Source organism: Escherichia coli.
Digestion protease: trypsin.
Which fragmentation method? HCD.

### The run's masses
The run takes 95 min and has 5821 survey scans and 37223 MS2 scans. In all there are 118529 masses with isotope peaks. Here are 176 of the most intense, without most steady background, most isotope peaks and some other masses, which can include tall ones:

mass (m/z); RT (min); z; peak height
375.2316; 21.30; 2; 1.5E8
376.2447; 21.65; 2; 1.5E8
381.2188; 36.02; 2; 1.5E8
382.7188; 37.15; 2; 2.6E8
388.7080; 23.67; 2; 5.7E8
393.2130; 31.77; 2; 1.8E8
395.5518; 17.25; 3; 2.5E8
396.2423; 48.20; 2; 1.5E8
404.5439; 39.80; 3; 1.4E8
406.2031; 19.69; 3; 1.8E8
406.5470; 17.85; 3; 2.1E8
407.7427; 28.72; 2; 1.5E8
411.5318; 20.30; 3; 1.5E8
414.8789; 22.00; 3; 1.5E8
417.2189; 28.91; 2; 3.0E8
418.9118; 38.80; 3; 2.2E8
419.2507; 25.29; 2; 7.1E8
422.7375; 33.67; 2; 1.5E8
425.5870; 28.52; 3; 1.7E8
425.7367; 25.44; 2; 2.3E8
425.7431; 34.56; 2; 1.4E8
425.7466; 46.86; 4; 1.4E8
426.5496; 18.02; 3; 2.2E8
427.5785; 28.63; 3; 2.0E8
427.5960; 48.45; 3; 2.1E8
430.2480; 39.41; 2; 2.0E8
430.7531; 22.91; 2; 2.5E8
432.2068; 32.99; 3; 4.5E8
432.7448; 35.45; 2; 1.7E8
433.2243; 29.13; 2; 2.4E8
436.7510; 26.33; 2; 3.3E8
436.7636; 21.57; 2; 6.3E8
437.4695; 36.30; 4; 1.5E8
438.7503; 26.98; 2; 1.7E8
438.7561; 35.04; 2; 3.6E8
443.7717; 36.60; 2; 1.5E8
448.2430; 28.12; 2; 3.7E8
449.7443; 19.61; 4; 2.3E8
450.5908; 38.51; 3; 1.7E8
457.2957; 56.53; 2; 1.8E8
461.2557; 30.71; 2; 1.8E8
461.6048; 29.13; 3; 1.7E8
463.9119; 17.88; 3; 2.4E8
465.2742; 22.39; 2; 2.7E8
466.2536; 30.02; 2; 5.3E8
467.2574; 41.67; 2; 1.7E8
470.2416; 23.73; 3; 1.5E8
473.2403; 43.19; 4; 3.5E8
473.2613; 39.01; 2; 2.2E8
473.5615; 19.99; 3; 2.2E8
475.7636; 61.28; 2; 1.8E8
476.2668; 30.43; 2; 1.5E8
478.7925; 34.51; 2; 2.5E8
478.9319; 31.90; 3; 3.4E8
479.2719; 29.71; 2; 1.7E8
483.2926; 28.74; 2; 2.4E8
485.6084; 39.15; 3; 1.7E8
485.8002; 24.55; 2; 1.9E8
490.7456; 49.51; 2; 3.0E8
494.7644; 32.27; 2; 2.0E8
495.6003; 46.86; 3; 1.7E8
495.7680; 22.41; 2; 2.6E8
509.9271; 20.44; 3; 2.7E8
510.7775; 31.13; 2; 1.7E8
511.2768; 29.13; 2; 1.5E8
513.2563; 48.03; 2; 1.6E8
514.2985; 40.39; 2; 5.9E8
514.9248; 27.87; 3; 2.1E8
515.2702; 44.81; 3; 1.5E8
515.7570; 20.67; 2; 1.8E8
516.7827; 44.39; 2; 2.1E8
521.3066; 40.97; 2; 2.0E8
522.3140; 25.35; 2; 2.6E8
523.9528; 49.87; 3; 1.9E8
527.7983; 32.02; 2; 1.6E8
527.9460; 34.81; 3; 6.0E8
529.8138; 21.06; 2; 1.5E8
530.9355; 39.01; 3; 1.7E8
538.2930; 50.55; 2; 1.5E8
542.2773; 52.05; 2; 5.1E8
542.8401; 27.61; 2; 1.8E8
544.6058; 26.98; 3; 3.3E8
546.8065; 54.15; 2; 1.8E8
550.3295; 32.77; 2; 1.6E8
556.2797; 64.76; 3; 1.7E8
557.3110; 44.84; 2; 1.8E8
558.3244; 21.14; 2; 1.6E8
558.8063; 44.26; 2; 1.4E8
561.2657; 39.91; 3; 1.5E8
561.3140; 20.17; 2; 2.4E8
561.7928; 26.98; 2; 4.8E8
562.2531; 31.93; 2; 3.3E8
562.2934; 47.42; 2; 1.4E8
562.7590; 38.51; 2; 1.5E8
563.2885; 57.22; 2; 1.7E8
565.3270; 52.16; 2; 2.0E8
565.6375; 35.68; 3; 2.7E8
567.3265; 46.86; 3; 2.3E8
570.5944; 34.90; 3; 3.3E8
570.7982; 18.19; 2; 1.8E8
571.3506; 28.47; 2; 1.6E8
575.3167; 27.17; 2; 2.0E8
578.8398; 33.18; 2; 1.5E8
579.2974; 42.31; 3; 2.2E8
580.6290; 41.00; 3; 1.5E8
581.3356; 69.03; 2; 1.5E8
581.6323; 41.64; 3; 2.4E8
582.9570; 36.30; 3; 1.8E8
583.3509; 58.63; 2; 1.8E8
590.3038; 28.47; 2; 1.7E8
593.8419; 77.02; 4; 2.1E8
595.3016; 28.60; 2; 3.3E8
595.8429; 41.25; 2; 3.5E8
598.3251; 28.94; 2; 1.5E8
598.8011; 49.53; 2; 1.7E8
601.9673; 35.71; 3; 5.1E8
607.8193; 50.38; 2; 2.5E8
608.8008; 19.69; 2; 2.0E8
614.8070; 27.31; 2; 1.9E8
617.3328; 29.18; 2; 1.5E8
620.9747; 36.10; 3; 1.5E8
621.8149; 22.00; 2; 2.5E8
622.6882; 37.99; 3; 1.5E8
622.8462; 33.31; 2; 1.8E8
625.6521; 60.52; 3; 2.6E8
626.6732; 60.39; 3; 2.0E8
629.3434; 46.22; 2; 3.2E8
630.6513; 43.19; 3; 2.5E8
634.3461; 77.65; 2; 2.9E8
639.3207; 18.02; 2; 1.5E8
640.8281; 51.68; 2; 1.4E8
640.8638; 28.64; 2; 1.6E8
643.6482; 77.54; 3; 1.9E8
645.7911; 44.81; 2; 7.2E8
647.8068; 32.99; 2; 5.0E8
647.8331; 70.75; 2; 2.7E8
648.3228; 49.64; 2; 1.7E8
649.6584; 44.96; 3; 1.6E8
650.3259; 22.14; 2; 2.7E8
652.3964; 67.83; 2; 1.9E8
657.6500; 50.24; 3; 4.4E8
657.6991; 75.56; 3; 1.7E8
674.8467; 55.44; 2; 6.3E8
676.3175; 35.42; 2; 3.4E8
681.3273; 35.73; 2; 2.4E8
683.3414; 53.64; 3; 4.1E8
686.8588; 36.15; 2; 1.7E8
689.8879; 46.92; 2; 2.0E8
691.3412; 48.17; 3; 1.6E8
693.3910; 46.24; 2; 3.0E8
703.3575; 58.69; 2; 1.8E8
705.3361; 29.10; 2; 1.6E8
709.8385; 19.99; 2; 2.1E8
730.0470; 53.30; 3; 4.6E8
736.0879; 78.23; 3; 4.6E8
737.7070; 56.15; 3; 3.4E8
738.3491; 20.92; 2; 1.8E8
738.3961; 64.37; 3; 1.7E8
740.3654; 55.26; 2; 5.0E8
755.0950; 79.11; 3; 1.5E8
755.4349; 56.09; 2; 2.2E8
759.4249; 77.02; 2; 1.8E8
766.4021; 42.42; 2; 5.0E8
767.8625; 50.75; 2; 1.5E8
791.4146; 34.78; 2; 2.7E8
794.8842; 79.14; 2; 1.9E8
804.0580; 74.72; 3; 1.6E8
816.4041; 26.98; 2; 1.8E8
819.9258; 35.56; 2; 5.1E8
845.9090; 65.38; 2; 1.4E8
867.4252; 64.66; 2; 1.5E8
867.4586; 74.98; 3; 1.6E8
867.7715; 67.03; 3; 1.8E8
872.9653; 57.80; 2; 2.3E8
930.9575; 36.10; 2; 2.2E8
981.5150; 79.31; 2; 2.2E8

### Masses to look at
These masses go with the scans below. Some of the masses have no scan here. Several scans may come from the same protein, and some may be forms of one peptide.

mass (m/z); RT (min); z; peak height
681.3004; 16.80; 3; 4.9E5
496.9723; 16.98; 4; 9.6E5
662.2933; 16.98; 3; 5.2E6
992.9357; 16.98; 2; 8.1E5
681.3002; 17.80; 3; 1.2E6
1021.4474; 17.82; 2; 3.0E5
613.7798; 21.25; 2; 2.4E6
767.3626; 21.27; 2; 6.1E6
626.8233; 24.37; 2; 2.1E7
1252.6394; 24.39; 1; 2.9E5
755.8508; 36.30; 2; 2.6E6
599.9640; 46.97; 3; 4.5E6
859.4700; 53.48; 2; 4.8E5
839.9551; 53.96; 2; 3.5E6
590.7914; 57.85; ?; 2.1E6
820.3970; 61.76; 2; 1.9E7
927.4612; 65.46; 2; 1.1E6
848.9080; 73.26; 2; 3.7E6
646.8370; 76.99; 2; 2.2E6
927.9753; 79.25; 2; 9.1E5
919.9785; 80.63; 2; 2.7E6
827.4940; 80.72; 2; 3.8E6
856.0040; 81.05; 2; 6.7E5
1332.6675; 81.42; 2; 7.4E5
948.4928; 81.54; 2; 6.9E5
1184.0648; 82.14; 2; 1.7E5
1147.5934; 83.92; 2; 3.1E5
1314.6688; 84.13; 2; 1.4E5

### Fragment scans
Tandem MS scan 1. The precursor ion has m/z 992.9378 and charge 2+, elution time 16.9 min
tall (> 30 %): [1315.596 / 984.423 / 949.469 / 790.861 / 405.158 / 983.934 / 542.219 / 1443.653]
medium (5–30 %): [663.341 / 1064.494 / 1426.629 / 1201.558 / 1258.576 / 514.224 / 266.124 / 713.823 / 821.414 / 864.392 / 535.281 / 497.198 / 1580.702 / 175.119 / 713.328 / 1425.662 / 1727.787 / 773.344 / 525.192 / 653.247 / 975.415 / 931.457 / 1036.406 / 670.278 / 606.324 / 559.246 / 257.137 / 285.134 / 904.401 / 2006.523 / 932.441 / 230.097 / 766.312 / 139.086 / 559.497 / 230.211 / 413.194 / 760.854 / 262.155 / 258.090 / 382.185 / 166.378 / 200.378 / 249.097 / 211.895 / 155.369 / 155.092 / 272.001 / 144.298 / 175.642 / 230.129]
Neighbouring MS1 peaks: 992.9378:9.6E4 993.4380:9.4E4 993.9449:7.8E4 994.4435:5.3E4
Suggested sequence: C[Carbamidomethyl]PFHQGGHDQSAGAGTTTR, confident
From: Catalase-peroxidase 1 (katG1, Q7A978) (or a close relative)
Peak assignments:
175.119: y1 +R
535.281: y5
606.324: y6 +A
663.341: y7 +G
821.414: y9 +SA
949.469: y10 +Q
1064.494: y11 +D
1201.558: y12 +H
1258.576: y13 +G
1315.596: y14 +G
1443.653: y15 +Q
1580.702: y16 +H
790.861: y16++
1727.787: y17 +F
864.392: y17++
258.090: b2 +C[Carbamidomethyl]P
405.158: b3 +F
542.219: b4 +H
670.278: b5 +Q
1036.406: b9
931.457: y10-H2O
932.441: y10-NH3
1425.662: y15-H2O
1426.629: y15-NH3
713.328: y15-H2O++
713.823: y15-NH3++
904.401: y18-NH3++
653.247: b5-NH3
766.312: b7-H2O
230.097: a2
514.224: a4
983.934: precursor-H2O++
984.423: precursor-NH3++
257.137: int(FH-CO)
266.124: int(HQ)
285.134: int(FH)
382.185: int(PFH)
413.194: int(FHQ)

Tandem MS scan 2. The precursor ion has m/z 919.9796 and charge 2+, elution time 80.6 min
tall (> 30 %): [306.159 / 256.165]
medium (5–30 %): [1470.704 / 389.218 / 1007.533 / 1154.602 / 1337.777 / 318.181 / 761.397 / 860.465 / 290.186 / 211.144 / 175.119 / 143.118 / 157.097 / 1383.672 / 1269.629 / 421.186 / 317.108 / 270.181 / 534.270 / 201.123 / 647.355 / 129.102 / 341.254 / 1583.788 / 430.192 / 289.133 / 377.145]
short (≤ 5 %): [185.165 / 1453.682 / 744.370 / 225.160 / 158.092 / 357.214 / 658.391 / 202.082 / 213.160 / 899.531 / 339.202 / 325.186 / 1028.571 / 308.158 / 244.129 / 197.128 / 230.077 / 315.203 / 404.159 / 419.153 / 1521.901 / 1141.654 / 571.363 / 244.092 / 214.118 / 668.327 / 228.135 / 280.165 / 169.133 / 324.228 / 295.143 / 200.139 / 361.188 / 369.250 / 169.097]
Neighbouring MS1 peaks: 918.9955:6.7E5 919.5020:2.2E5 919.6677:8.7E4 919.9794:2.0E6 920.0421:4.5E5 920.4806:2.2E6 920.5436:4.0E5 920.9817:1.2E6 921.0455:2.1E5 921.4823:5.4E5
Suggested sequence: VGVLSNDFFVNLLDMR, confident
From: Catalase-peroxidase 1 (katG1, Q7A978) (or a close relative)
Peak assignments:
175.119: y1 +R
306.159: y2 +M
421.186: y3 +D
534.270: y4 +L
647.355: y5 +L
761.397: y6 +N
860.465: y7 +V
1007.533: y8 +F
1154.602: y9 +F
1269.629: y10 +D
1383.672: y11 +N
1470.704: y12 +S
1583.788: y13 +L
157.097: b2 +VG
256.165: b3 +V
369.250: b4 +L
158.092: y1-NH3
289.133: y2-NH3
404.159: y3-NH3
744.370: y6-NH3
1453.682: y12-NH3
668.327: b7-NH3
129.102: a2
341.254: a4
185.165: int(VL-CO)
200.139: int(NL-CO)
201.123: int(LS)
202.082: int(SN)
213.160: int(VL)
214.118: int(VN)
228.135: int(NL)
230.077: int(ND)
270.181: int(GVL)
295.143: int(FF)
317.108: int(SND)
357.214: int(GVLS)
361.188: int(FVN)
377.145: int(NDF)
430.192: int(LSND)

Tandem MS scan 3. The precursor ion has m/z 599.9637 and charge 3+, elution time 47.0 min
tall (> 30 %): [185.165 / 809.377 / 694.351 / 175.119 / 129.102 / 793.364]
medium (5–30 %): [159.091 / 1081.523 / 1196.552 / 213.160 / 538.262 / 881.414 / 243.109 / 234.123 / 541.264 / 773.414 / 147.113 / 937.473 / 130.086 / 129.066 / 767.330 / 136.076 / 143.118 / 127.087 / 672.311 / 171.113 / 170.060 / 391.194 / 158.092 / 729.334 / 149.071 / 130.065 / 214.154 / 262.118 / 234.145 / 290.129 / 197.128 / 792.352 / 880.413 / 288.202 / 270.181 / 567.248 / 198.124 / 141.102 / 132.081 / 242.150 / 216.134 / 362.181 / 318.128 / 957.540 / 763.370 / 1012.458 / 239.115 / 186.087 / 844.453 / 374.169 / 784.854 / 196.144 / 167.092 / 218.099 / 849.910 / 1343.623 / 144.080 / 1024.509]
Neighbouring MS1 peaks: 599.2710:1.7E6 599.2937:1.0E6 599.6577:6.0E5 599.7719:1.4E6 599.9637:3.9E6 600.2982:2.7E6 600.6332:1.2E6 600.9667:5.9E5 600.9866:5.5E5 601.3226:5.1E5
Suggested sequence: VLGANFDGSKN[Deamidated]GVFTDR, confident
From: Catalase-peroxidase 1 (katG1, Q7A978) (or a close relative)
Peak assignments:
175.119: y1 +R
391.194: y3 +TD
538.262: y4 +F
694.351: y6 +GV
809.377: y7 +N[Deamidated]
937.473: y8 +K
1024.509: y9 +S
1081.523: y10 +G
541.264: y10++
1196.552: y11 +D
1343.623: y12 +F
672.311: y12++
729.334: y13++ +N
793.364: y15++ +GA
849.910: y16++ +L
213.160: b2 +VL
270.181: b3 +G
158.092: y1-NH3
374.169: y3-NH3
792.352: y7-NH3
784.854: y15-NH3++
185.165: a2
129.066: int(GA)
143.118: int(LG-CO)
171.113: int(LG)
186.087: int(AN)
198.124: int(SK-H2O)
216.134: int(SK)
234.123: int(NF-CO)
242.150: int(LGA)
243.109: int(GAN)
262.118: int(NF)

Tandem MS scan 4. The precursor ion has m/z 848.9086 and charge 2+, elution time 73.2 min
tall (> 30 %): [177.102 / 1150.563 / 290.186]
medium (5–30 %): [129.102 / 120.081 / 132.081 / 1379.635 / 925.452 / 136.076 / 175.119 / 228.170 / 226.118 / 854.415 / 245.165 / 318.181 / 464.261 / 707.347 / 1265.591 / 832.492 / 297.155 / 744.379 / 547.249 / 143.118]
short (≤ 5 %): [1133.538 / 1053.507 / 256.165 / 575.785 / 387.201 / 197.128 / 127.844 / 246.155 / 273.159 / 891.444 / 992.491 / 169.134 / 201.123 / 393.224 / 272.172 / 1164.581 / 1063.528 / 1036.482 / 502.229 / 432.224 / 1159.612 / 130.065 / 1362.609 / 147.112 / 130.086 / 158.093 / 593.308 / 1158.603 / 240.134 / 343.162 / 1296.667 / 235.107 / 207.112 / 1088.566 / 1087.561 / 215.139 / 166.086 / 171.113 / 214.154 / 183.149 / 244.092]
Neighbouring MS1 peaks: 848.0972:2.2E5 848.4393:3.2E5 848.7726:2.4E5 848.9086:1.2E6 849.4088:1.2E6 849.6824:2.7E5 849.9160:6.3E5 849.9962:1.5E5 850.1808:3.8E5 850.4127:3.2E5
Suggested sequence: [Carbamidomethyl]-FLNDPQAFNEAFAR, leaning
From: Catalase-peroxidase 1 (katG1, Q7A978) (or a close relative), if the peptide is right
Peak assignments:
175.119: y1 +R
246.155: y2 +A
393.224: y3 +F
464.261: y4 +A
593.308: y5 +E
707.347: y6 +N
854.415: y7 +F
925.452: y8 +A
1053.507: y9 +Q
1150.563: y10 +P
575.785: y10++
1265.591: y11 +D
1379.635: y12 +N
318.181: b2 +[Carbamidomethyl]-FL
432.224: b3 +N
547.249: b4 +D
158.093: y1-NH3
1036.482: y9-NH3
1133.538: y10-NH3
1362.609: y12-NH3
177.102: a1
290.186: a2
226.118: int(PQ)
244.092: int(NE)
297.155: int(PQA)
343.162: int(LND)
120.081: immonium F

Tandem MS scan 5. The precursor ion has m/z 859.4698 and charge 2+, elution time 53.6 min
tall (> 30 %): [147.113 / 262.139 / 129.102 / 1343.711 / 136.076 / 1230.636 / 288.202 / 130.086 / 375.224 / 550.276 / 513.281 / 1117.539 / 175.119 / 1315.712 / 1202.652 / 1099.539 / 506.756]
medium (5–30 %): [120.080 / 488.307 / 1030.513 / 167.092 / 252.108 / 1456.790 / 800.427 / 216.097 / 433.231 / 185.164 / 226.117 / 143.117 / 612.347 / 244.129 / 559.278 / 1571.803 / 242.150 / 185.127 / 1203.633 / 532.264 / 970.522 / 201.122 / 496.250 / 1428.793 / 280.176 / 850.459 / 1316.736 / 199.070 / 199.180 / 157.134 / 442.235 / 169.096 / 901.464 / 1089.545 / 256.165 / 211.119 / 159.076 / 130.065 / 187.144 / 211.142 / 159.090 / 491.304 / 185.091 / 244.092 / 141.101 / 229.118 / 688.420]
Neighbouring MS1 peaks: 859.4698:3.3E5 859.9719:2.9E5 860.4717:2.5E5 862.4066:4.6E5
Suggested sequence: ARLD[Carbamidomethyl]VSTTESLLIDK, tentative or [Carbamidomethyl]-ARLDVSTTESLLIDK, doubtful
Too few site-determining ions to place the modification firmly.
From: Catalase-peroxidase 1 (katG1, Q7A978) (or a close relative), if the peptide is right
Peak assignments, assuming the first:
147.113: y1 +K
262.139: y2 +D
375.224: y3 +I
488.307: y4 +L
688.420: y6 +SL
513.281: b4
612.347: b5 +V
800.427: b7 +ST
901.464: b8 +T
1030.513: b9 +E
1117.539: b10 +S
559.278: b10++
1230.636: b11 +L
1343.711: b12 +L
1456.790: b13 +I
1571.803: b14 +D
129.102: y1-H2O
130.086: y1-NH3
244.129: y2-H2O
211.119: b2-NH3
496.250: b4-NH3
442.235: b8-H2O++
506.756: b9-H2O++
1099.539: b10-H2O
550.276: b10-H2O++
1089.545: a10
1315.712: a12
850.459: precursor-H2O++
201.122: int(SL)
229.118: int(ID)

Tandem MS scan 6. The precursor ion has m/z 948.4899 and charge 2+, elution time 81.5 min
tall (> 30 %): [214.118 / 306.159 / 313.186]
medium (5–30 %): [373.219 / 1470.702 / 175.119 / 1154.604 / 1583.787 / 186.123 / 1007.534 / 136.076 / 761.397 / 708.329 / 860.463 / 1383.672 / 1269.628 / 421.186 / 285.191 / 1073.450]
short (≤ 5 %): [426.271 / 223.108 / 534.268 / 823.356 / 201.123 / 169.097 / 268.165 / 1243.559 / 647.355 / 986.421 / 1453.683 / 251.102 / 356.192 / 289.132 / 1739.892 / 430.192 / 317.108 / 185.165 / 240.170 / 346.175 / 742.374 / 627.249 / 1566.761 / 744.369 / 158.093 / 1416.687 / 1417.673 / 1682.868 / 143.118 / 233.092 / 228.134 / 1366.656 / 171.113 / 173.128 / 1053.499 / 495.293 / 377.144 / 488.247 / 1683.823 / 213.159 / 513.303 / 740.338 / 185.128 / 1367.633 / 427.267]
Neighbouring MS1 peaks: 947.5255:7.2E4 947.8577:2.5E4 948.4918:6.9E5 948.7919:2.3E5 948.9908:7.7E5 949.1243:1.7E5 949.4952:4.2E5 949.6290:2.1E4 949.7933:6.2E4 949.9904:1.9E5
Relative to scan 2, this peptide measures about 57.02 Da heavier. The peaks in common include scan 2's y6, y7, y8, y9, y10, y11, y12 and y13. Moved by the same mass: that scan's b2 to 214.118, b3 to 313.186, b4 to 426.271.
Suggested sequence: [Carbamidomethyl]-VGVLSNDFFVNLLDMR, leaning
From: Catalase-peroxidase 1 (katG1, Q7A978) (or a close relative), if the peptide is right
Peak assignments:
175.119: y1 +R
306.159: y2 +M
421.186: y3 +D
534.268: y4 +L
647.355: y5 +L
761.397: y6 +N
860.463: y7 +V
1007.534: y8 +F
1154.604: y9 +F
1269.628: y10 +D
1383.672: y11 +N
1470.702: y12 +S
1583.787: y13 +L
1682.868: y14 +V
214.118: b2 +[Carbamidomethyl]-VG
313.186: b3 +V
426.271: b4 +L
513.303: b5 +S
742.374: b7 +ND
158.093: y1-NH3
289.132: y2-NH3
744.369: y6-NH3
1366.656: y11-NH3
1453.683: y12-NH3
1566.761: y13-NH3
495.293: b5-H2O
186.123: a2
285.191: a3
173.128: int(LS-CO)
185.165: int(VL-CO)
201.123: int(LS)
213.159: int(VL)
228.134: int(NL)
317.108: int(SND)
377.144: int(NDF)
430.192: int(LSND)

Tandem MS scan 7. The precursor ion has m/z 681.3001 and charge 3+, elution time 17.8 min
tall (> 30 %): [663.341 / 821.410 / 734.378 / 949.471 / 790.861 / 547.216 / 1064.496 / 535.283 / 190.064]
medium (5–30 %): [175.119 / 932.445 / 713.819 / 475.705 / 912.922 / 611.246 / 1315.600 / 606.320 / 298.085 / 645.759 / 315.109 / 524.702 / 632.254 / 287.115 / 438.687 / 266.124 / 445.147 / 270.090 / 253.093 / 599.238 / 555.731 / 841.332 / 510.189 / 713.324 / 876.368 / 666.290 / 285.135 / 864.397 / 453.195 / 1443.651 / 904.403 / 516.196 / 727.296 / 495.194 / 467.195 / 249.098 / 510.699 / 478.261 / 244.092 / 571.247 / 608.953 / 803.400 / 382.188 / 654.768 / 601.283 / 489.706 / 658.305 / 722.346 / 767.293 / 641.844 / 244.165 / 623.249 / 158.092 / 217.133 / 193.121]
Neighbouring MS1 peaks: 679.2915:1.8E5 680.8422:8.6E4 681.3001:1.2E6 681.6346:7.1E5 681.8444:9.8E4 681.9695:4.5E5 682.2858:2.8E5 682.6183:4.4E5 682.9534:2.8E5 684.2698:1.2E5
Against scan 1, this peptide measures about 57.02 Da heavier. Recurring here: that scan's y7, y9, y10, y11, y14, y15, y16++ and y17++. Moved by the same mass: that scan's b2 to 315.109, b4 to 599.238, b5 to 727.296.
Suggested sequence: [Carbamidomethyl]-C[Carbamidomethyl]PFHQGGHDQSAGAGTTTR, fairly confident
From: Catalase-peroxidase 1 (katG1, Q7A978) (or a close relative)
Peak assignments:
175.119: y1 +R
478.261: y4 +TTT
535.283: y5 +G
606.320: y6 +A
663.341: y7 +G
734.378: y8 +A
821.410: y9 +S
949.471: y10 +Q
1064.496: y11 +D
601.283: y12++ +H
1315.600: y14 +GG
658.305: y14++
1443.651: y15 +Q
790.861: y16++ +H
864.397: y17++ +F
912.922: y18++ +P
608.953: y18+++
315.109: b2 +[Carbamidomethyl]-C[Carbamidomethyl]P
599.238: b4 +FH
727.296: b5 +Q
841.332: b7 +GG
489.706: b8++ +H
547.216: b9++ +D
611.246: b10++ +Q
654.768: b11++ +S
158.092: y1-NH3
803.400: y9-H2O
932.445: y10-NH3
713.324: y15-H2O++
713.819: y15-NH3++
904.403: y18-NH3++
767.293: b6-NH3
645.759: b11-H2O++
190.064: a1
287.115: a2
571.247: a4
244.092: int(DQ)
253.093: int(HD)
266.124: int(HQ)
285.135: int(FH)
382.188: int(PFH)

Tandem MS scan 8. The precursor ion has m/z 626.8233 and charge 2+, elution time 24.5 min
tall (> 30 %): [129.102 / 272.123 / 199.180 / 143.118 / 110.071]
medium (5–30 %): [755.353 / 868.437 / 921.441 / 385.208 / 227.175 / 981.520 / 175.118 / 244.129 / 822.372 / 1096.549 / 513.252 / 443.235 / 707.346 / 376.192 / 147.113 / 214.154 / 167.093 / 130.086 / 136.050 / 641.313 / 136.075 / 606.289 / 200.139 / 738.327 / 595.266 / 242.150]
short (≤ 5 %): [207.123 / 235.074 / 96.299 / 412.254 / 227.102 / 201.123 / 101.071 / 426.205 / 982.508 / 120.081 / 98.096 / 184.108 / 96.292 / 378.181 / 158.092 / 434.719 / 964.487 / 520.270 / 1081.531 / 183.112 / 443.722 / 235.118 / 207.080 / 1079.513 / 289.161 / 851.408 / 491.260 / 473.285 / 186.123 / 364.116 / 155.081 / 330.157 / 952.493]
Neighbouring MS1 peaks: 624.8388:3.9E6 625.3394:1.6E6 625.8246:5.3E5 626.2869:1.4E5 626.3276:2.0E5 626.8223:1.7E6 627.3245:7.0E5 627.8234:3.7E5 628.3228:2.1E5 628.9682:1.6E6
Suggested sequence: [Carbamidomethyl]-VDLLNQHSNR, fairly confident
From: Catalase-peroxidase 1 (katG1, Q7A978) (or a close relative)
Peak assignments:
175.118: y1 +R
289.161: y2 +N
376.192: y3 +S
513.252: y4 +H
641.313: y5 +Q
755.353: y6 +N
378.181: y6++
868.437: y7 +L
434.719: y7++
981.520: y8 +L
491.260: y8++
1096.549: y9 +D
272.123: b2 +[Carbamidomethyl]-VD
385.208: b3 +L
964.487: b8
158.092: y1-NH3
738.327: y6-NH3
851.408: y7-NH3
426.205: y7-NH3++
1079.513: y9-NH3
129.102: a1
244.129: a2
199.180: int(LL-CO)
227.175: int(LL)
101.071: immonium Q
110.071: immonium H

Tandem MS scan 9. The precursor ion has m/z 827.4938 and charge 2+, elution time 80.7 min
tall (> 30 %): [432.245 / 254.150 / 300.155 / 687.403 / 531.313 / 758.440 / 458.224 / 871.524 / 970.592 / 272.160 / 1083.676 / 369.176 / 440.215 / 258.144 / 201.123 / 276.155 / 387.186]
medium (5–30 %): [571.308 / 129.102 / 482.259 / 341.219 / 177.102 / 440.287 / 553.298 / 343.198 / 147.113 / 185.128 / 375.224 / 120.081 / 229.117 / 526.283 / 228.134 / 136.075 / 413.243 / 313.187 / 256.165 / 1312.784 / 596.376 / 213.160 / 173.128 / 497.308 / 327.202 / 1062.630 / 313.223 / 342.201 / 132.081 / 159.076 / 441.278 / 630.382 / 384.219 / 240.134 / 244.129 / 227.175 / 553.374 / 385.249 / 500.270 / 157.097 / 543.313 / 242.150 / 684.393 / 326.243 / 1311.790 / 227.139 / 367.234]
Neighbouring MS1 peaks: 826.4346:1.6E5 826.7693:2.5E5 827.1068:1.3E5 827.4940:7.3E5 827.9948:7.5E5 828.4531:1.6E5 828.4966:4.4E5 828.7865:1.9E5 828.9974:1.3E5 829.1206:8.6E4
Suggested sequence: ASLADIIVLAGVVGVEK, confident
From: Catalase-peroxidase 1 (katG1, Q7A978) (or a close relative)
Peak assignments:
147.113: y1 +K
276.155: y2 +E
375.224: y3 +V
432.245: y4 +G
531.313: y5 +V
630.382: y6 +V
687.403: y7 +G
758.440: y8 +A
871.524: y9 +L
970.592: y10 +V
1083.676: y11 +I
1311.790: y13 +DI
159.076: b2 +AS
272.160: b3 +L
343.198: b4 +A
458.224: b5 +D
571.308: b6 +I
684.393: b7 +I
129.102: y1-H2O
258.144: y2-H2O
254.150: b3-H2O
440.215: b5-H2O
553.298: b6-H2O
543.313: a6
157.097: int(GV)
173.128: int(SL-CO)
185.128: int(LA)
201.123: int(SL)
213.160: int(IV)
227.175: int(II)
228.134: int(AGV)
229.117: int(DI)
242.150: int(LAG)
256.165: int(GVV)
300.155: int(LAD)
313.187: int(GVVG)
326.243: int(IIV)
327.202: int(AGVV)
341.219: int(VLAG)
342.201: int(DII)
387.186: int(SLAD)

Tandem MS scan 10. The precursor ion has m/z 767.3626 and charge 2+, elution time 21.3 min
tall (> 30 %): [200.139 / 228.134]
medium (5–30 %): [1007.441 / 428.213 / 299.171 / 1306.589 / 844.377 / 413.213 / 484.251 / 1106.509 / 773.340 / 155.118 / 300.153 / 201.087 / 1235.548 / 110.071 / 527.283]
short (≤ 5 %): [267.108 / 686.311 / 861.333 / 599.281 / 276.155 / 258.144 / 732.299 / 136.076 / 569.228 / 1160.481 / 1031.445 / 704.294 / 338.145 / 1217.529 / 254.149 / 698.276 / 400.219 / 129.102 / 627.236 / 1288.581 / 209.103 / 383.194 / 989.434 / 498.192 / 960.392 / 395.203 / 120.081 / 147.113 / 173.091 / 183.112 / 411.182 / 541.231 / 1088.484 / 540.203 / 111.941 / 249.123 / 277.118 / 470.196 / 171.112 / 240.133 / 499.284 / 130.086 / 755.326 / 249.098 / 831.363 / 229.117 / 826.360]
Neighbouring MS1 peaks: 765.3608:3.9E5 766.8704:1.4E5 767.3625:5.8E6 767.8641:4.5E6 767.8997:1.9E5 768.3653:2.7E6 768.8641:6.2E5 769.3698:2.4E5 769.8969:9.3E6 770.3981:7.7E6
Suggested sequence: [Carbamidomethyl]-AVAEVYASSDAHEK, leaning
From: Catalase-peroxidase 1 (katG1, Q7A978) (or a close relative), if the peptide is right
Peak assignments:
147.113: y1 +K
276.155: y2 +E
413.213: y3 +H
484.251: y4 +A
599.281: y5 +D
686.311: y6 +S
773.340: y7 +S
844.377: y8 +A
1007.441: y9 +Y
1106.509: y10 +V
1235.548: y11 +E
1306.589: y12 +A
228.134: b2 +[Carbamidomethyl]-AV
299.171: b3 +A
428.213: b4 +E
527.283: b5 +V
129.102: y1-H2O
130.086: y1-NH3
258.144: y2-H2O
395.203: y3-H2O
755.326: y7-H2O
826.360: y8-H2O
989.434: y9-H2O
1288.581: y12-H2O
200.139: a2
400.219: a4
499.284: a5
171.112: int(VA)
173.091: int(AE-CO)
201.087: int(AE)
209.103: int(AH)
229.117: int(EV)
249.098: int(HE-H2O)
267.108: int(HE)
300.153: int(VAE)
338.145: int(AHE)
110.071: immonium H
136.076: immonium Y

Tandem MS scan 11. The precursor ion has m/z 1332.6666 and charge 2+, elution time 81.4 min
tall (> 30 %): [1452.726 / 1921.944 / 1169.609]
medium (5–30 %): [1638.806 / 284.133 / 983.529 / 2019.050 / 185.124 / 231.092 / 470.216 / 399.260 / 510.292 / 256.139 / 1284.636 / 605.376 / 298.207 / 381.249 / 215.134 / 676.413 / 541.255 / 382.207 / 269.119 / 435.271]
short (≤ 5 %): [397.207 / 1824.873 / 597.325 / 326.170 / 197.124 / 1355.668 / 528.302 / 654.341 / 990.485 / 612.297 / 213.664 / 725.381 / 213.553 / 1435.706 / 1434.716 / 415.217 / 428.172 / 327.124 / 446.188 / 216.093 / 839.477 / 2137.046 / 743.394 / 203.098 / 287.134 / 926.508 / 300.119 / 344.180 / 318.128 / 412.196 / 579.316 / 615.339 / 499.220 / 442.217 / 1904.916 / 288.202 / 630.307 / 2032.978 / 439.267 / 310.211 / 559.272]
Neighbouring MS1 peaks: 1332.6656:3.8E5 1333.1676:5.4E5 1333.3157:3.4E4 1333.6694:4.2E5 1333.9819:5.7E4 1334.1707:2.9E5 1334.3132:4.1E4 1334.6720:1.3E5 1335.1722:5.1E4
Suggested sequence: ALLTESQPWWPADWGSYAGLFIR, confident
From: Catalase-peroxidase 1 (katG1, Q7A978) (or a close relative)
Peak assignments:
288.202: y2 +IR
435.271: y3 +F
605.376: y5 +GL
676.413: y6 +A
839.477: y7 +Y
926.508: y8 +S
983.529: y9 +G
1169.609: y10 +W
1284.636: y11 +D
1355.668: y12 +A
1452.726: y13 +P
1638.806: y14 +W
1824.873: y15 +W
1921.944: y16 +P
399.260: b4
528.302: b5 +E
615.339: b6 +S
743.394: b7 +Q
1434.716: y13-H2O
1435.706: y13-NH3
1904.916: y16-NH3
2032.978: y17-NH3
381.249: b4-H2O
510.292: b5-H2O
597.325: b6-H2O
725.381: b7-H2O
300.119: int(TES-H2O)
318.128: int(TES)
326.170: int(LTE-H2O)
344.180: int(LTE)
412.196: int(QPW)
446.188: int(TESQ)
470.216: int(PWW)
541.255: int(WWPA)

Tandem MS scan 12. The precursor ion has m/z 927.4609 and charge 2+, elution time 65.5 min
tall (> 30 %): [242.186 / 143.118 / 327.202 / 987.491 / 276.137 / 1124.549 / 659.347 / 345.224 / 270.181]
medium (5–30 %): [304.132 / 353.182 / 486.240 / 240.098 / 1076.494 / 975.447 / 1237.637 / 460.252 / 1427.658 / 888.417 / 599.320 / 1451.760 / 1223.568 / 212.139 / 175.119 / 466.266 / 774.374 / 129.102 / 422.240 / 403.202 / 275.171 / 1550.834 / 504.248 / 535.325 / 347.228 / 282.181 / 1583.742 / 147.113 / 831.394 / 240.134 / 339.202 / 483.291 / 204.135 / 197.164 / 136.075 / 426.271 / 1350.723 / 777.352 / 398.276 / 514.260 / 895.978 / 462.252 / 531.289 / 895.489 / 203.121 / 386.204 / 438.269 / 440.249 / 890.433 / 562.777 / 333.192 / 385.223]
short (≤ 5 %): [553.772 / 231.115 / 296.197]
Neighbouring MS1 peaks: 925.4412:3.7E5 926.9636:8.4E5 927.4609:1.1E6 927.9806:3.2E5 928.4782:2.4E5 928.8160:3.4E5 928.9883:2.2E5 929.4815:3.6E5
Suggested sequence: [Carbamidomethyl]-VLGANFDGSKNGVFTDR, doubtful
From: Catalase-peroxidase 1 (katG1, Q7A978) (or a close relative), if the peptide is right
Peak assignments:
175.119: y1 +R
270.181: b2 +[Carbamidomethyl]-VL
327.202: b3 +G
659.347: b6 +ANF
774.374: b7 +D
831.394: b8 +G
129.102: a1
242.186: a2

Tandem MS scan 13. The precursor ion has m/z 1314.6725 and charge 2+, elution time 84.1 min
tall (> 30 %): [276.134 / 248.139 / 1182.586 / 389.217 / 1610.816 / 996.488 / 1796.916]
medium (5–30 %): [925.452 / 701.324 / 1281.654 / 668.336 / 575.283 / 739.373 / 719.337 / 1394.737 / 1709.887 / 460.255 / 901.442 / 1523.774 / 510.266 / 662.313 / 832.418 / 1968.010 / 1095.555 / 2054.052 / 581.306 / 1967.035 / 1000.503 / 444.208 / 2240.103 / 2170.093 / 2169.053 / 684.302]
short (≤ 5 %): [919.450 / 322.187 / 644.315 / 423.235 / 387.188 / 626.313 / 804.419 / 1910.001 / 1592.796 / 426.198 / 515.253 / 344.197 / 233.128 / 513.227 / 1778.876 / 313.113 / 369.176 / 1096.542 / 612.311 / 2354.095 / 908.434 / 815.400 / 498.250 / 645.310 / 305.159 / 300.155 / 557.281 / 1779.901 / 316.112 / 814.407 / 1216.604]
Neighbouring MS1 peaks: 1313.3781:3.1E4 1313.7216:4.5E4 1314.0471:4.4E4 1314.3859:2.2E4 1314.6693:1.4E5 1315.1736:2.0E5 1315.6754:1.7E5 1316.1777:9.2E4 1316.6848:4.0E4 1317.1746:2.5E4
Suggested sequence: [Carbamidomethyl]-FAIADSGLSVSELVSVAWASASTFR, leaning
From: Catalase-peroxidase 1 (katG1, Q7A978) (or a close relative), if the peptide is right
Peak assignments:
322.187: y2 +FR
423.235: y3 +T
510.266: y4 +S
581.306: y5 +A
668.336: y6 +S
739.373: y7 +A
925.452: y8 +W
996.488: y9 +A
1095.555: y10 +V
1182.586: y11 +S
1281.654: y12 +V
1394.737: y13 +L
1523.774: y14 +E
1610.816: y15 +S
1709.887: y16 +V
1796.916: y17 +S
1910.001: y18 +L
1967.035: y19 +G
2054.052: y20 +S
2240.103: y22 +AD
276.134: b2 +[Carbamidomethyl]-FA
389.217: b3 +I
460.255: b4 +A
575.283: b5 +D
662.313: b6 +S
719.337: b7 +G
832.418: b8 +L
919.450: b9 +S
305.159: y2-NH3
908.434: y8-NH3
1592.796: y15-H2O
1779.901: y17-NH3
701.324: b7-H2O
814.407: b8-H2O
901.442: b9-H2O
1000.503: b10-H2O
248.139: a2
804.419: a8
300.155: int(IAD)
387.188: int(IADS)

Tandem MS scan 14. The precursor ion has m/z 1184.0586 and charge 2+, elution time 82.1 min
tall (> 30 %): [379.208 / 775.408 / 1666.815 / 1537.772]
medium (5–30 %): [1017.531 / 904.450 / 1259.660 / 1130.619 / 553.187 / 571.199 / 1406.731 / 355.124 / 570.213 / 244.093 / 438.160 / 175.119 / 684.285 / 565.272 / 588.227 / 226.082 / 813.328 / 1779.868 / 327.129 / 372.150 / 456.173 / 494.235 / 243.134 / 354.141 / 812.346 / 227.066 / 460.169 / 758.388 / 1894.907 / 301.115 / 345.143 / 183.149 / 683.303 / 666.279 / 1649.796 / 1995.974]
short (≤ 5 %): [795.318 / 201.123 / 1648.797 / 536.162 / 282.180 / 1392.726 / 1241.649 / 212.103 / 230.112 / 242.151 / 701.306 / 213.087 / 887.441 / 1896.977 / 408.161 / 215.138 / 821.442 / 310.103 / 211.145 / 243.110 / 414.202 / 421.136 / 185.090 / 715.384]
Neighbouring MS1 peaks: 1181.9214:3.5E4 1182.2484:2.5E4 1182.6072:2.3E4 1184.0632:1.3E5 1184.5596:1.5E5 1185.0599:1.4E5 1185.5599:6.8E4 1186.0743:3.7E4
Suggested sequence: QDQTDIEMFELLEPIADGFR, confident
From: Catalase-peroxidase 1 (katG1, Q7A978) (or a close relative)
Peak assignments:
175.119: y1 +R
379.208: y3 +GF
494.235: y4 +D
565.272: y5 +A
775.408: y7 +PI
904.450: y8 +E
1017.531: y9 +L
1130.619: y10 +L
1259.660: y11 +E
1406.731: y12 +F
1537.772: y13 +M
1666.815: y14 +E
1894.907: y16 +DI
1995.974: y17 +T
244.093: b2 +QD
372.150: b3 +Q
588.227: b5 +TD
701.306: b6 +I
758.388: y7-NH3
1241.649: y11-H2O
1648.797: y14-H2O
1649.796: y14-NH3
226.082: b2-H2O
227.066: b2-NH3
354.141: b3-H2O
355.124: b3-NH3
456.173: b4-NH3
570.213: b5-H2O
571.199: b5-NH3
683.303: b6-H2O
684.285: b6-NH3
812.346: b7-H2O
813.328: b7-NH3
183.149: int(PI-CO)
211.145: int(PI)
212.103: int(QT-H2O)
215.138: int(IE-CO)
230.112: int(QT)
243.134: int(IE)
282.180: int(PIA)
327.129: int(DQT-H2O)
345.143: int(DQT)
408.161: int(EMF)
460.169: int(DQTD)

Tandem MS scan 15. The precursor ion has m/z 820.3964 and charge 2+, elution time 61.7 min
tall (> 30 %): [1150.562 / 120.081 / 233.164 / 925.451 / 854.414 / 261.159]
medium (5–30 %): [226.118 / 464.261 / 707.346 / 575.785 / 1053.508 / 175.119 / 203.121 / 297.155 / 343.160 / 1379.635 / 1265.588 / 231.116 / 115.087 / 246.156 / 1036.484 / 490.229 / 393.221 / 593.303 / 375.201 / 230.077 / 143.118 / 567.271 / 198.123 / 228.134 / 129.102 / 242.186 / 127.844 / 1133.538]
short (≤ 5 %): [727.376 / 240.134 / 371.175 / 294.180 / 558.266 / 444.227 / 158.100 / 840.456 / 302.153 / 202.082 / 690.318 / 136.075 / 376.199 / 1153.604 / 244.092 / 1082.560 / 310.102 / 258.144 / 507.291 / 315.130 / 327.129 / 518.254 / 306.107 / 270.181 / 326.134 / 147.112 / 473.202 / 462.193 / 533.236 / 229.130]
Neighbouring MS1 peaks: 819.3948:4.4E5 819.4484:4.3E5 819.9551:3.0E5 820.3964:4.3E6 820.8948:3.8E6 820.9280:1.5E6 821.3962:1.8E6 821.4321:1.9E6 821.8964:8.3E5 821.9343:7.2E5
Suggested sequence: FLNDPQAFNEAFAR, confident
From: Catalase-peroxidase 1 (katG1, Q7A978) (or a close relative)
Peak assignments:
175.119: y1 +R
246.156: y2 +A
393.221: y3 +F
464.261: y4 +A
593.303: y5 +E
707.346: y6 +N
854.414: y7 +F
925.451: y8 +A
1053.508: y9 +Q
1150.562: y10 +P
575.785: y10++
1265.588: y11 +D
1379.635: y12 +N
690.318: y12++
261.159: b2 +FL
375.201: b3 +N
490.229: b4 +D
229.130: y2-NH3
376.199: y3-NH3
1036.484: y9-NH3
518.254: y9-H2O++
1133.538: y10-NH3
567.271: y10-NH3++
473.202: b4-NH3
233.164: a2
198.123: int(PQ-CO)
202.082: int(ND-CO)
226.118: int(PQ)
228.134: int(LN)
230.077: int(ND)
244.092: int(NE)
297.155: int(PQA)
315.130: int(NEA)
327.129: int(NDP)
343.160: int(LND)
558.266: int(PQAFN)
120.081: immonium F

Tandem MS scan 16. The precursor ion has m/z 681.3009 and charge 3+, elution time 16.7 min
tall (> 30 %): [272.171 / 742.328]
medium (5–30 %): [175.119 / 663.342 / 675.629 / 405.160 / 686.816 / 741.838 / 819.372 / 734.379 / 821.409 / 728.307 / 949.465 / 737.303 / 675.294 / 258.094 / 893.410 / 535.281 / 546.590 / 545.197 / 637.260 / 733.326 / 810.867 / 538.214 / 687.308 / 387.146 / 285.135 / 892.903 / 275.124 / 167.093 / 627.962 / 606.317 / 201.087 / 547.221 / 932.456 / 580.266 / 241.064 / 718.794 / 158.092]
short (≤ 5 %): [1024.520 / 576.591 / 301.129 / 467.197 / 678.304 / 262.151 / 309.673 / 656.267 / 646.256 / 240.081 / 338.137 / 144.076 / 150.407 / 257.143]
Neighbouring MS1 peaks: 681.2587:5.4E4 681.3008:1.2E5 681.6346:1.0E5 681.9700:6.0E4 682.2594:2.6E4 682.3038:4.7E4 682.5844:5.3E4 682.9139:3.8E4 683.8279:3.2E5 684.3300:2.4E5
The same precursor as scan 7. A modification may sit on another residue here, which would move the fragments between the two sites. Recurring here: scan 7's b9++, y1, y5, y6, y7, y8, y9 and y10.
Suggested sequence: C[Carbamidomethyl]PFHQGGH[Carbamidomethyl]DQSAGAGTTTR, tentative or C[Carbamidomethyl]PFHQGGHD[Carbamidomethyl]QSAGAGTTTR, doubtful
Too few site-determining ions to place the modification firmly.
From: Catalase-peroxidase 1 (katG1, Q7A978) (or a close relative), if the peptide is right
Peak assignments, assuming the first:
175.119: y1 +R
535.281: y5
606.317: y6 +A
663.342: y7 +G
734.379: y8 +A
821.409: y9 +S
949.465: y10 +Q
686.816: y14++
819.372: y16++ +HQ
892.903: y17++ +F
627.962: y18+++ +P
258.094: b2 +C[Carbamidomethyl]P
405.160: b3 +F
547.221: b9++
718.794: b13++
158.092: y1-NH3
932.456: y10-NH3
678.304: y14-NH3++
741.838: y15-H2O++
742.328: y15-NH3++
810.867: y16-NH3++
240.081: b2-H2O
387.146: b3-H2O
538.214: b9-H2O++
646.256: b11-NH3++
675.294: precursor-H2O+++
675.629: precursor-NH3+++
285.135: int(FH)
893.410: y17++ isotope

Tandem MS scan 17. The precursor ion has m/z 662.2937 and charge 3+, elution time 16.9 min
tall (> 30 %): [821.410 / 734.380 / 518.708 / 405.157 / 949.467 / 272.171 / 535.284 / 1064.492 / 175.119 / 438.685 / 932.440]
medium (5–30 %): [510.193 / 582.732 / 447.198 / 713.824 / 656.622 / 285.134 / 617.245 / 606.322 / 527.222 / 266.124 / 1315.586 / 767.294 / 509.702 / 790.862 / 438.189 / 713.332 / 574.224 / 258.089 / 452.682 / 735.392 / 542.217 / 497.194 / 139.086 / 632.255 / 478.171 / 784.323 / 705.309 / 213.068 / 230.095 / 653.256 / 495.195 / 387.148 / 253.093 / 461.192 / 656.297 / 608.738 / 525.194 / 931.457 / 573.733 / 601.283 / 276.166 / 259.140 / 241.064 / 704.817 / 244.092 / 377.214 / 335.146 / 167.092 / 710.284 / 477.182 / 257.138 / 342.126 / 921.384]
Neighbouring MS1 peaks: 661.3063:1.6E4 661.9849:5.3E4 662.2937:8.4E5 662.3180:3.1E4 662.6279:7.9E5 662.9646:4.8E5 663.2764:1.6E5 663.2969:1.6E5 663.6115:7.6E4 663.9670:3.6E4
The same neutral mass as scan 1, at another charge and at about the same time. The peaks in common include that scan's y1, y5, y6, y9, y10, y11, y14 and y16++.
Suggested sequence: C[Carbamidomethyl]PFHQGGHDQSAGAGTTTR, confident
From: Catalase-peroxidase 1 (katG1, Q7A978) (or a close relative)
Peak assignments:
175.119: y1 +R
276.166: y2 +T
377.214: y3 +T
535.284: y5 +GT
606.322: y6 +A
734.380: y8 +AG
821.410: y9 +S
949.467: y10 +Q
1064.492: y11 +D
601.283: y12++ +H
1315.586: y14 +GG
790.862: y16++ +HQ
258.089: b2 +C[Carbamidomethyl]P
405.157: b3 +F
542.217: b4 +H
784.323: b7 +QGG
921.384: b8 +H
461.192: b8++
518.708: b9++ +D
582.732: b10++ +Q
259.140: y2-NH3
931.457: y10-H2O
932.440: y10-NH3
713.332: y15-H2O++
713.824: y15-NH3++
387.148: b3-H2O
653.256: b5-NH3
767.294: b7-NH3
452.682: b8-NH3++
509.702: b9-H2O++
510.193: b9-NH3++
573.733: b10-H2O++
574.224: b10-NH3++
617.245: b11-H2O++
230.095: a2
656.297: precursor-H2O+++
656.622: precursor-NH3+++
244.092: int(DQ)
253.093: int(HD)
257.138: int(FH-CO)
266.124: int(HQ)
285.134: int(FH)

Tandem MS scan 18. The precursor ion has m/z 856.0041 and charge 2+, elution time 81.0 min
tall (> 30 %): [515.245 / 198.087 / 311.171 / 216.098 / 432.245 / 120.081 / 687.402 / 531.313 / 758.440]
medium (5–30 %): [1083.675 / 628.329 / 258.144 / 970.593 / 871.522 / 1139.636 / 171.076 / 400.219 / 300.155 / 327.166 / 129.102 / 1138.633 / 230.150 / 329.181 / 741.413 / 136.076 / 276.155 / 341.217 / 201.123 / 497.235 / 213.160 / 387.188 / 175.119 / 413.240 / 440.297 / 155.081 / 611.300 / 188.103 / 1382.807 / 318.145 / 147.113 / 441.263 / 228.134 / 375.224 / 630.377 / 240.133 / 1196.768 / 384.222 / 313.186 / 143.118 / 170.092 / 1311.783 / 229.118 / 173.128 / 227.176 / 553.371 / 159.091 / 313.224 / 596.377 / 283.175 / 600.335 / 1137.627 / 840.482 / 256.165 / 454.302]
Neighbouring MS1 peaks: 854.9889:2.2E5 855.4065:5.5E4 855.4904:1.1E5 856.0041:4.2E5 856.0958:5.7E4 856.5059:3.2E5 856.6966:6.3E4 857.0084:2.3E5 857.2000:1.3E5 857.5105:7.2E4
Relative to scan 9, the neutral mass is about 57.02 Da heavier. Shared peaks include scan 9's y5, y6, y7, y8, y9, y10, y11 and y13. Shifted by that mass: that scan's b2 to 216.098, b3 to 329.181, b4 to 400.219, b5 to 515.245, b6 to 628.329.
Suggested sequence: [Carbamidomethyl]-ASLADIIVLAGVVGVEK, leaning
From: Catalase-peroxidase 1 (katG1, Q7A978) (or a close relative), if the peptide is right
Peak assignments:
147.113: y1 +K
276.155: y2 +E
375.224: y3 +V
432.245: y4 +G
531.313: y5 +V
630.377: y6 +V
687.402: y7 +G
758.440: y8 +A
871.522: y9 +L
970.593: y10 +V
1083.675: y11 +I
1196.768: y12 +I
1311.783: y13 +D
216.098: b2 +[Carbamidomethyl]-AS
329.181: b3 +L
400.219: b4 +A
515.245: b5 +D
628.329: b6 +I
741.413: b7 +I
840.482: b8 +V
129.102: y1-H2O
258.144: y2-H2O
198.087: b2-H2O
311.171: b3-H2O
497.235: b5-H2O
188.103: a2
600.335: a6
173.128: int(SL-CO)
201.123: int(SL)
213.160: int(IV)
227.176: int(II)
228.134: int(AGV)
229.118: int(DI)
256.165: int(GVV)
300.155: int(LAD)
313.186: int(GVVG)
341.217: int(VLAG)
387.188: int(SLAD)
413.240: int(LADI)

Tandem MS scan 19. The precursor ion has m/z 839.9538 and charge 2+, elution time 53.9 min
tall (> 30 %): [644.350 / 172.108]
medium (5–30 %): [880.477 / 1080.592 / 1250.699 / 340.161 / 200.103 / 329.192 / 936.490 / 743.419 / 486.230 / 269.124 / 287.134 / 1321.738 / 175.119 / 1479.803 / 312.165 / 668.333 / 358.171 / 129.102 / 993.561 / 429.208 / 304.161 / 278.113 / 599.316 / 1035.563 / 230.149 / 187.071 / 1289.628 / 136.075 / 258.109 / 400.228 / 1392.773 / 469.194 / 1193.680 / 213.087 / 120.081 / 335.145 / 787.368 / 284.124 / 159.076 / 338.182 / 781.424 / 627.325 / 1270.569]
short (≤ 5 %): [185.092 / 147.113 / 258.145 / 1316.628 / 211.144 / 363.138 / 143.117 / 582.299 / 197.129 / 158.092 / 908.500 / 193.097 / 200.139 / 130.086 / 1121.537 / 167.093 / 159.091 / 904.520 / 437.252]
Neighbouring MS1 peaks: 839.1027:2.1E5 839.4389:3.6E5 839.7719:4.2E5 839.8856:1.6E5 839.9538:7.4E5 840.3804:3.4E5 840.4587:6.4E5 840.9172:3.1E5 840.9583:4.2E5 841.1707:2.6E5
Suggested sequence: [Carbamidomethyl]-AASAAGLSIHVPFAPGR, leaning
From: Catalase-peroxidase 1 (katG1, Q7A978) (or a close relative), if the peptide is right
Peak assignments:
175.119: y1 +R
329.192: y3 +PG
400.228: y4 +A
644.350: y6 +PF
743.419: y7 +V
880.477: y8 +H
993.561: y9 +I
1080.592: y10 +S
1193.680: y11 +L
1250.699: y12 +G
1321.738: y13 +A
1392.773: y14 +A
1479.803: y15 +S
200.103: b2 +[Carbamidomethyl]-AA
287.134: b3 +S
358.171: b4 +A
429.208: b5 +A
486.230: b6 +G
599.316: b7 +L
936.490: b10 +SIH
1035.563: b11 +V
158.092: y1-NH3
312.165: y3-NH3
627.325: y6-NH3
269.124: b3-H2O
340.161: b4-H2O
668.333: b8-H2O
781.424: b9-H2O
172.108: a2
908.500: a10
159.076: int(AS)
197.129: int(VP)
258.145: int(GLS)
338.182: int(SIH)
437.252: int(SIHV)
120.081: immonium F

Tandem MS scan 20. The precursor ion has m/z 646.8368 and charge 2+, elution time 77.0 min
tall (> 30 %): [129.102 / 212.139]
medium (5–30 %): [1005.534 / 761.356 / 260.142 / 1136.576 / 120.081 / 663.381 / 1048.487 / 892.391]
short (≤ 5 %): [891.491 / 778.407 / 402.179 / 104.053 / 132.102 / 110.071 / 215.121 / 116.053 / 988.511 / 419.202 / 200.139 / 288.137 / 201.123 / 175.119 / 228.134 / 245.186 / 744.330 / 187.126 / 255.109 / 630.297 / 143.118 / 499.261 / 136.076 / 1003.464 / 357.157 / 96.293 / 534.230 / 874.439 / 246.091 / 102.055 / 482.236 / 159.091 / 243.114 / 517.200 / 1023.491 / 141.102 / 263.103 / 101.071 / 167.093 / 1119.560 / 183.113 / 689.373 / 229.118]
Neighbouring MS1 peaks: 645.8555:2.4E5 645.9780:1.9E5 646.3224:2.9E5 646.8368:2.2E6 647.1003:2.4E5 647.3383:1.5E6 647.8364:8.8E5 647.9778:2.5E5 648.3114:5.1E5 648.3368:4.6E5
Suggested sequence: [Carbamidomethyl]-VMNLDRFDLL, fairly confident
From: Catalase-peroxidase 1 (katG1, Q7A978) (or a close relative)
Peak assignments:
132.102: y1 +L
245.186: y2 +L
663.381: y5 +RFD
778.407: y6 +D
891.491: y7 +L
1005.534: y8 +N
1136.576: y9 +M
288.137: b2 +[Carbamidomethyl]-VM
402.179: b3 +N
630.297: b5 +LD
1048.487: b8 +RFD
988.511: y8-NH3
129.102: a1
260.142: a2
200.139: int(NL-CO)
201.123: int(LD-CO)
228.134: int(NL)
229.118: int(LD)
246.091: int(MN)
263.103: int(FD)
419.202: int(DRF)
499.261: int(NLDR)
534.230: int(DRFD)
104.053: immonium M
120.081: immonium F

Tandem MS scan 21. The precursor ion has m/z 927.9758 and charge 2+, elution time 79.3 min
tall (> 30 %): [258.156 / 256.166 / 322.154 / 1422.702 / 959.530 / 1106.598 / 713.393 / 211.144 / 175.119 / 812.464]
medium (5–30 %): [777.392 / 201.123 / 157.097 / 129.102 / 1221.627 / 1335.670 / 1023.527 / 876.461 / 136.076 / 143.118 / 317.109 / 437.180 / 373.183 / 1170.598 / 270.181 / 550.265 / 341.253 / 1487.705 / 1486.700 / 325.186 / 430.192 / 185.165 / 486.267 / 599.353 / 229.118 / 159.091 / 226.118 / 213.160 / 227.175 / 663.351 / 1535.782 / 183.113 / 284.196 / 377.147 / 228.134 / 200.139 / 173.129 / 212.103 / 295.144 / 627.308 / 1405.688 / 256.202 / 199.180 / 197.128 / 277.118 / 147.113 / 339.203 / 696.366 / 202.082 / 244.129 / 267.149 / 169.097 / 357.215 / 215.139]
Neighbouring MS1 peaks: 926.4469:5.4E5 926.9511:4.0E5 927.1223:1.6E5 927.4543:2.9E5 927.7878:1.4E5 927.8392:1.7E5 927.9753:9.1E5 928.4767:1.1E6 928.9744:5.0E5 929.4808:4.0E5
Compared with scan 2, this peptide measures about 15.99 Da heavier. The peaks in common include that scan's b2, b3 and y1. Moved by the same mass: that scan's y2 to 322.154, y3 to 437.180, y4 to 550.265, y5 to 663.351, y6 to 777.392.
Suggested sequence: VGVLSNDFFVNLLDM[Oxidation]R, confident
From: Catalase-peroxidase 1 (katG1, Q7A978) (or a close relative)
Peak assignments:
175.119: y1 +R
322.154: y2 +M[Oxidation]
437.180: y3 +D
550.265: y4 +L
663.351: y5 +L
777.392: y6 +N
876.461: y7 +V
1023.527: y8 +F
1170.598: y9 +F
1486.700: y12 +SND
157.097: b2 +VG
256.166: b3 +V
258.156: y2-CH4SO
373.183: y3-CH4SO
486.267: y4-CH4SO
599.353: y5-CH4SO
713.393: y6-CH4SO
812.464: y7-CH4SO
959.530: y8-CH4SO
1106.598: y9-CH4SO
1221.627: y10-CH4SO
1335.670: y11-CH4SO
1422.702: y12-CH4SO
1535.782: y13-CH4SO
129.102: a2
270.181: int(GVL)
317.109: int(SND)
357.215: int(GVLS)
377.147: int(NDF)
430.192: int(LSND)
1487.705: y12 isotope

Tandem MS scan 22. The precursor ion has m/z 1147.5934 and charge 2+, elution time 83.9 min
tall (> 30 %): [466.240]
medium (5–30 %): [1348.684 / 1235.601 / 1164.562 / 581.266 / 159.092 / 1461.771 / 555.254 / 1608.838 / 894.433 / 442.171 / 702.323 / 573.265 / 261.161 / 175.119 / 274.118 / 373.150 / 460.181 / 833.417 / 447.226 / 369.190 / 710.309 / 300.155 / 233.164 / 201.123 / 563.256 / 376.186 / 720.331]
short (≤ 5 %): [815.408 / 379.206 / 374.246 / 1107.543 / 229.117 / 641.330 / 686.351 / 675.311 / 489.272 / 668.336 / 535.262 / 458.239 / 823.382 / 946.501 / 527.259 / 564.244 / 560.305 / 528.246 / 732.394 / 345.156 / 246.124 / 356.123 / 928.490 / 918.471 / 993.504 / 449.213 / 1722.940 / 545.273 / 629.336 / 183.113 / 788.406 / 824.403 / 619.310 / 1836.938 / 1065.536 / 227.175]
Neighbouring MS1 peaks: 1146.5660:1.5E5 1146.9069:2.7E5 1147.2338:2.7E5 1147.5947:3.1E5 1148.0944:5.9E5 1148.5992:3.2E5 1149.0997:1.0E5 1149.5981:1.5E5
Suggested sequence: ISWADLFILAGNVALEN[Deamidated]SGFR, confident
From: Catalase-peroxidase 1 (katG1, Q7A978) (or a close relative)
Peak assignments:
175.119: y1 +R
379.206: y3 +GF
466.240: y4 +S
581.266: y5 +N[Deamidated]
710.309: y6 +E
894.433: y8 +AL
993.504: y9 +V
1107.543: y10 +N
1164.562: y11 +G
1235.601: y12 +A
1348.684: y13 +L
1461.771: y14 +I
1608.838: y15 +F
1836.938: y17 +DL
201.123: b2 +IS
458.239: b4 +WA
573.265: b5 +D
686.351: b6 +L
833.417: b7 +F
946.501: b8 +I
449.213: y4-NH3
563.256: y5-H2O
564.244: y5-NH3
545.273: y10-H2O++
183.113: b2-H2O
369.190: b3-H2O
555.254: b5-H2O
668.336: b6-H2O
815.408: b7-H2O
928.490: b8-H2O
227.175: int(IL)
229.117: int(DL)
233.164: int(LF-CO)
246.124: int(SW-CO)
261.161: int(LF)
274.118: int(SW)
300.155: int(ADL)
345.156: int(SWA)
373.150: int(WAD)
374.246: int(LFI)
376.186: int(DLF)
447.226: int(ADLF)
460.181: int(SWAD)
489.272: int(DLFI)
159.092: immonium W

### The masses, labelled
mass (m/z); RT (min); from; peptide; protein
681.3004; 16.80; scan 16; C[Carbamidomethyl]PFHQGGH[Carbamidomethyl]DQSAGAGTTTR (uncertain); katG1 (or a close relative), if the peptide is right
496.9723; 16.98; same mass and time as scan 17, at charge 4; C[Carbamidomethyl]PFHQGGHDQSAGAGTTTR; katG1 (or a close relative)
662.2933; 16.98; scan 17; C[Carbamidomethyl]PFHQGGHDQSAGAGTTTR; katG1 (or a close relative)
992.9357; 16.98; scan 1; C[Carbamidomethyl]PFHQGGHDQSAGAGTTTR; katG1 (or a close relative)
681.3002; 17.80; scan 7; [Carbamidomethyl]-C[Carbamidomethyl]PFHQGGHDQSAGAGTTTR; katG1 (or a close relative)
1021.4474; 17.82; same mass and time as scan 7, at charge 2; [Carbamidomethyl]-C[Carbamidomethyl]PFHQGGHDQSAGAGTTTR; katG1 (or a close relative)
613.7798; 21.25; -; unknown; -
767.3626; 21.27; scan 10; [Carbamidomethyl]-AVAEVYASSDAHEK (uncertain); katG1 (or a close relative), if the peptide is right
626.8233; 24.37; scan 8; [Carbamidomethyl]-VDLLNQHSNR; katG1 (or a close relative)
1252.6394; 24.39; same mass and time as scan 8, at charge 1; [Carbamidomethyl]-VDLLNQHSNR; katG1 (or a close relative)
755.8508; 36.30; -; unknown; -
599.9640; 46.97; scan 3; VLGANFDGSKN[Deamidated]GVFTDR; katG1 (or a close relative)
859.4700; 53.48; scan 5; ARLD[Carbamidomethyl]VSTTESLLIDK (only a guess); katG1 (or a close relative), if the peptide is right
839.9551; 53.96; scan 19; [Carbamidomethyl]-AASAAGLSIHVPFAPGR (uncertain); katG1 (or a close relative), if the peptide is right
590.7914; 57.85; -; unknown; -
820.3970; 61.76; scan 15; FLNDPQAFNEAFAR; katG1 (or a close relative)
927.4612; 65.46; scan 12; [Carbamidomethyl]-VLGANFDGSKNGVFTDR (only a guess); katG1 (or a close relative), if the peptide is right
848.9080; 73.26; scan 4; [Carbamidomethyl]-FLNDPQAFNEAFAR (uncertain); katG1 (or a close relative), if the peptide is right
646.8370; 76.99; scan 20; [Carbamidomethyl]-VMNLDRFDLL; katG1 (or a close relative)
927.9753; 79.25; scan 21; VGVLSNDFFVNLLDM[Oxidation]R; katG1 (or a close relative)
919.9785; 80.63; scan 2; VGVLSNDFFVNLLDMR; katG1 (or a close relative)
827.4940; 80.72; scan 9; ASLADIIVLAGVVGVEK; katG1 (or a close relative)
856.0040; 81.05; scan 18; [Carbamidomethyl]-ASLADIIVLAGVVGVEK (uncertain); katG1 (or a close relative), if the peptide is right
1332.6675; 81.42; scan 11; ALLTESQPWWPADWGSYAGLFIR; katG1 (or a close relative)
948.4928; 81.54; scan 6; [Carbamidomethyl]-VGVLSNDFFVNLLDMR (uncertain); katG1 (or a close relative), if the peptide is right
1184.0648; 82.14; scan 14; QDQTDIEMFELLEPIADGFR; katG1 (or a close relative)
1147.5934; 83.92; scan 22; ISWADLFILAGNVALEN[Deamidated]SGFR; katG1 (or a close relative)
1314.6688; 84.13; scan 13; [Carbamidomethyl]-FAIADSGLSVSELVSVAWASASTFR (uncertain); katG1 (or a close relative), if the peptide is right

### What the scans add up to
- Scans 1, 2, 3, 7, 8, 9, 11, 14, 15, 17, 20, 21 and 22: 10 peptides of Catalase-peroxidase 1 (katG1, Q7A978). These scans cover residues 16-34, 43-52, 80-102, 157-177, 393-406, 523-539, 561-580, 618-650 and 717-726 of its 726 residues. Each could also come from a close relative. Scans 4, 5, 6, 10, 12, 13, 16, 18 and 19 may belong here too.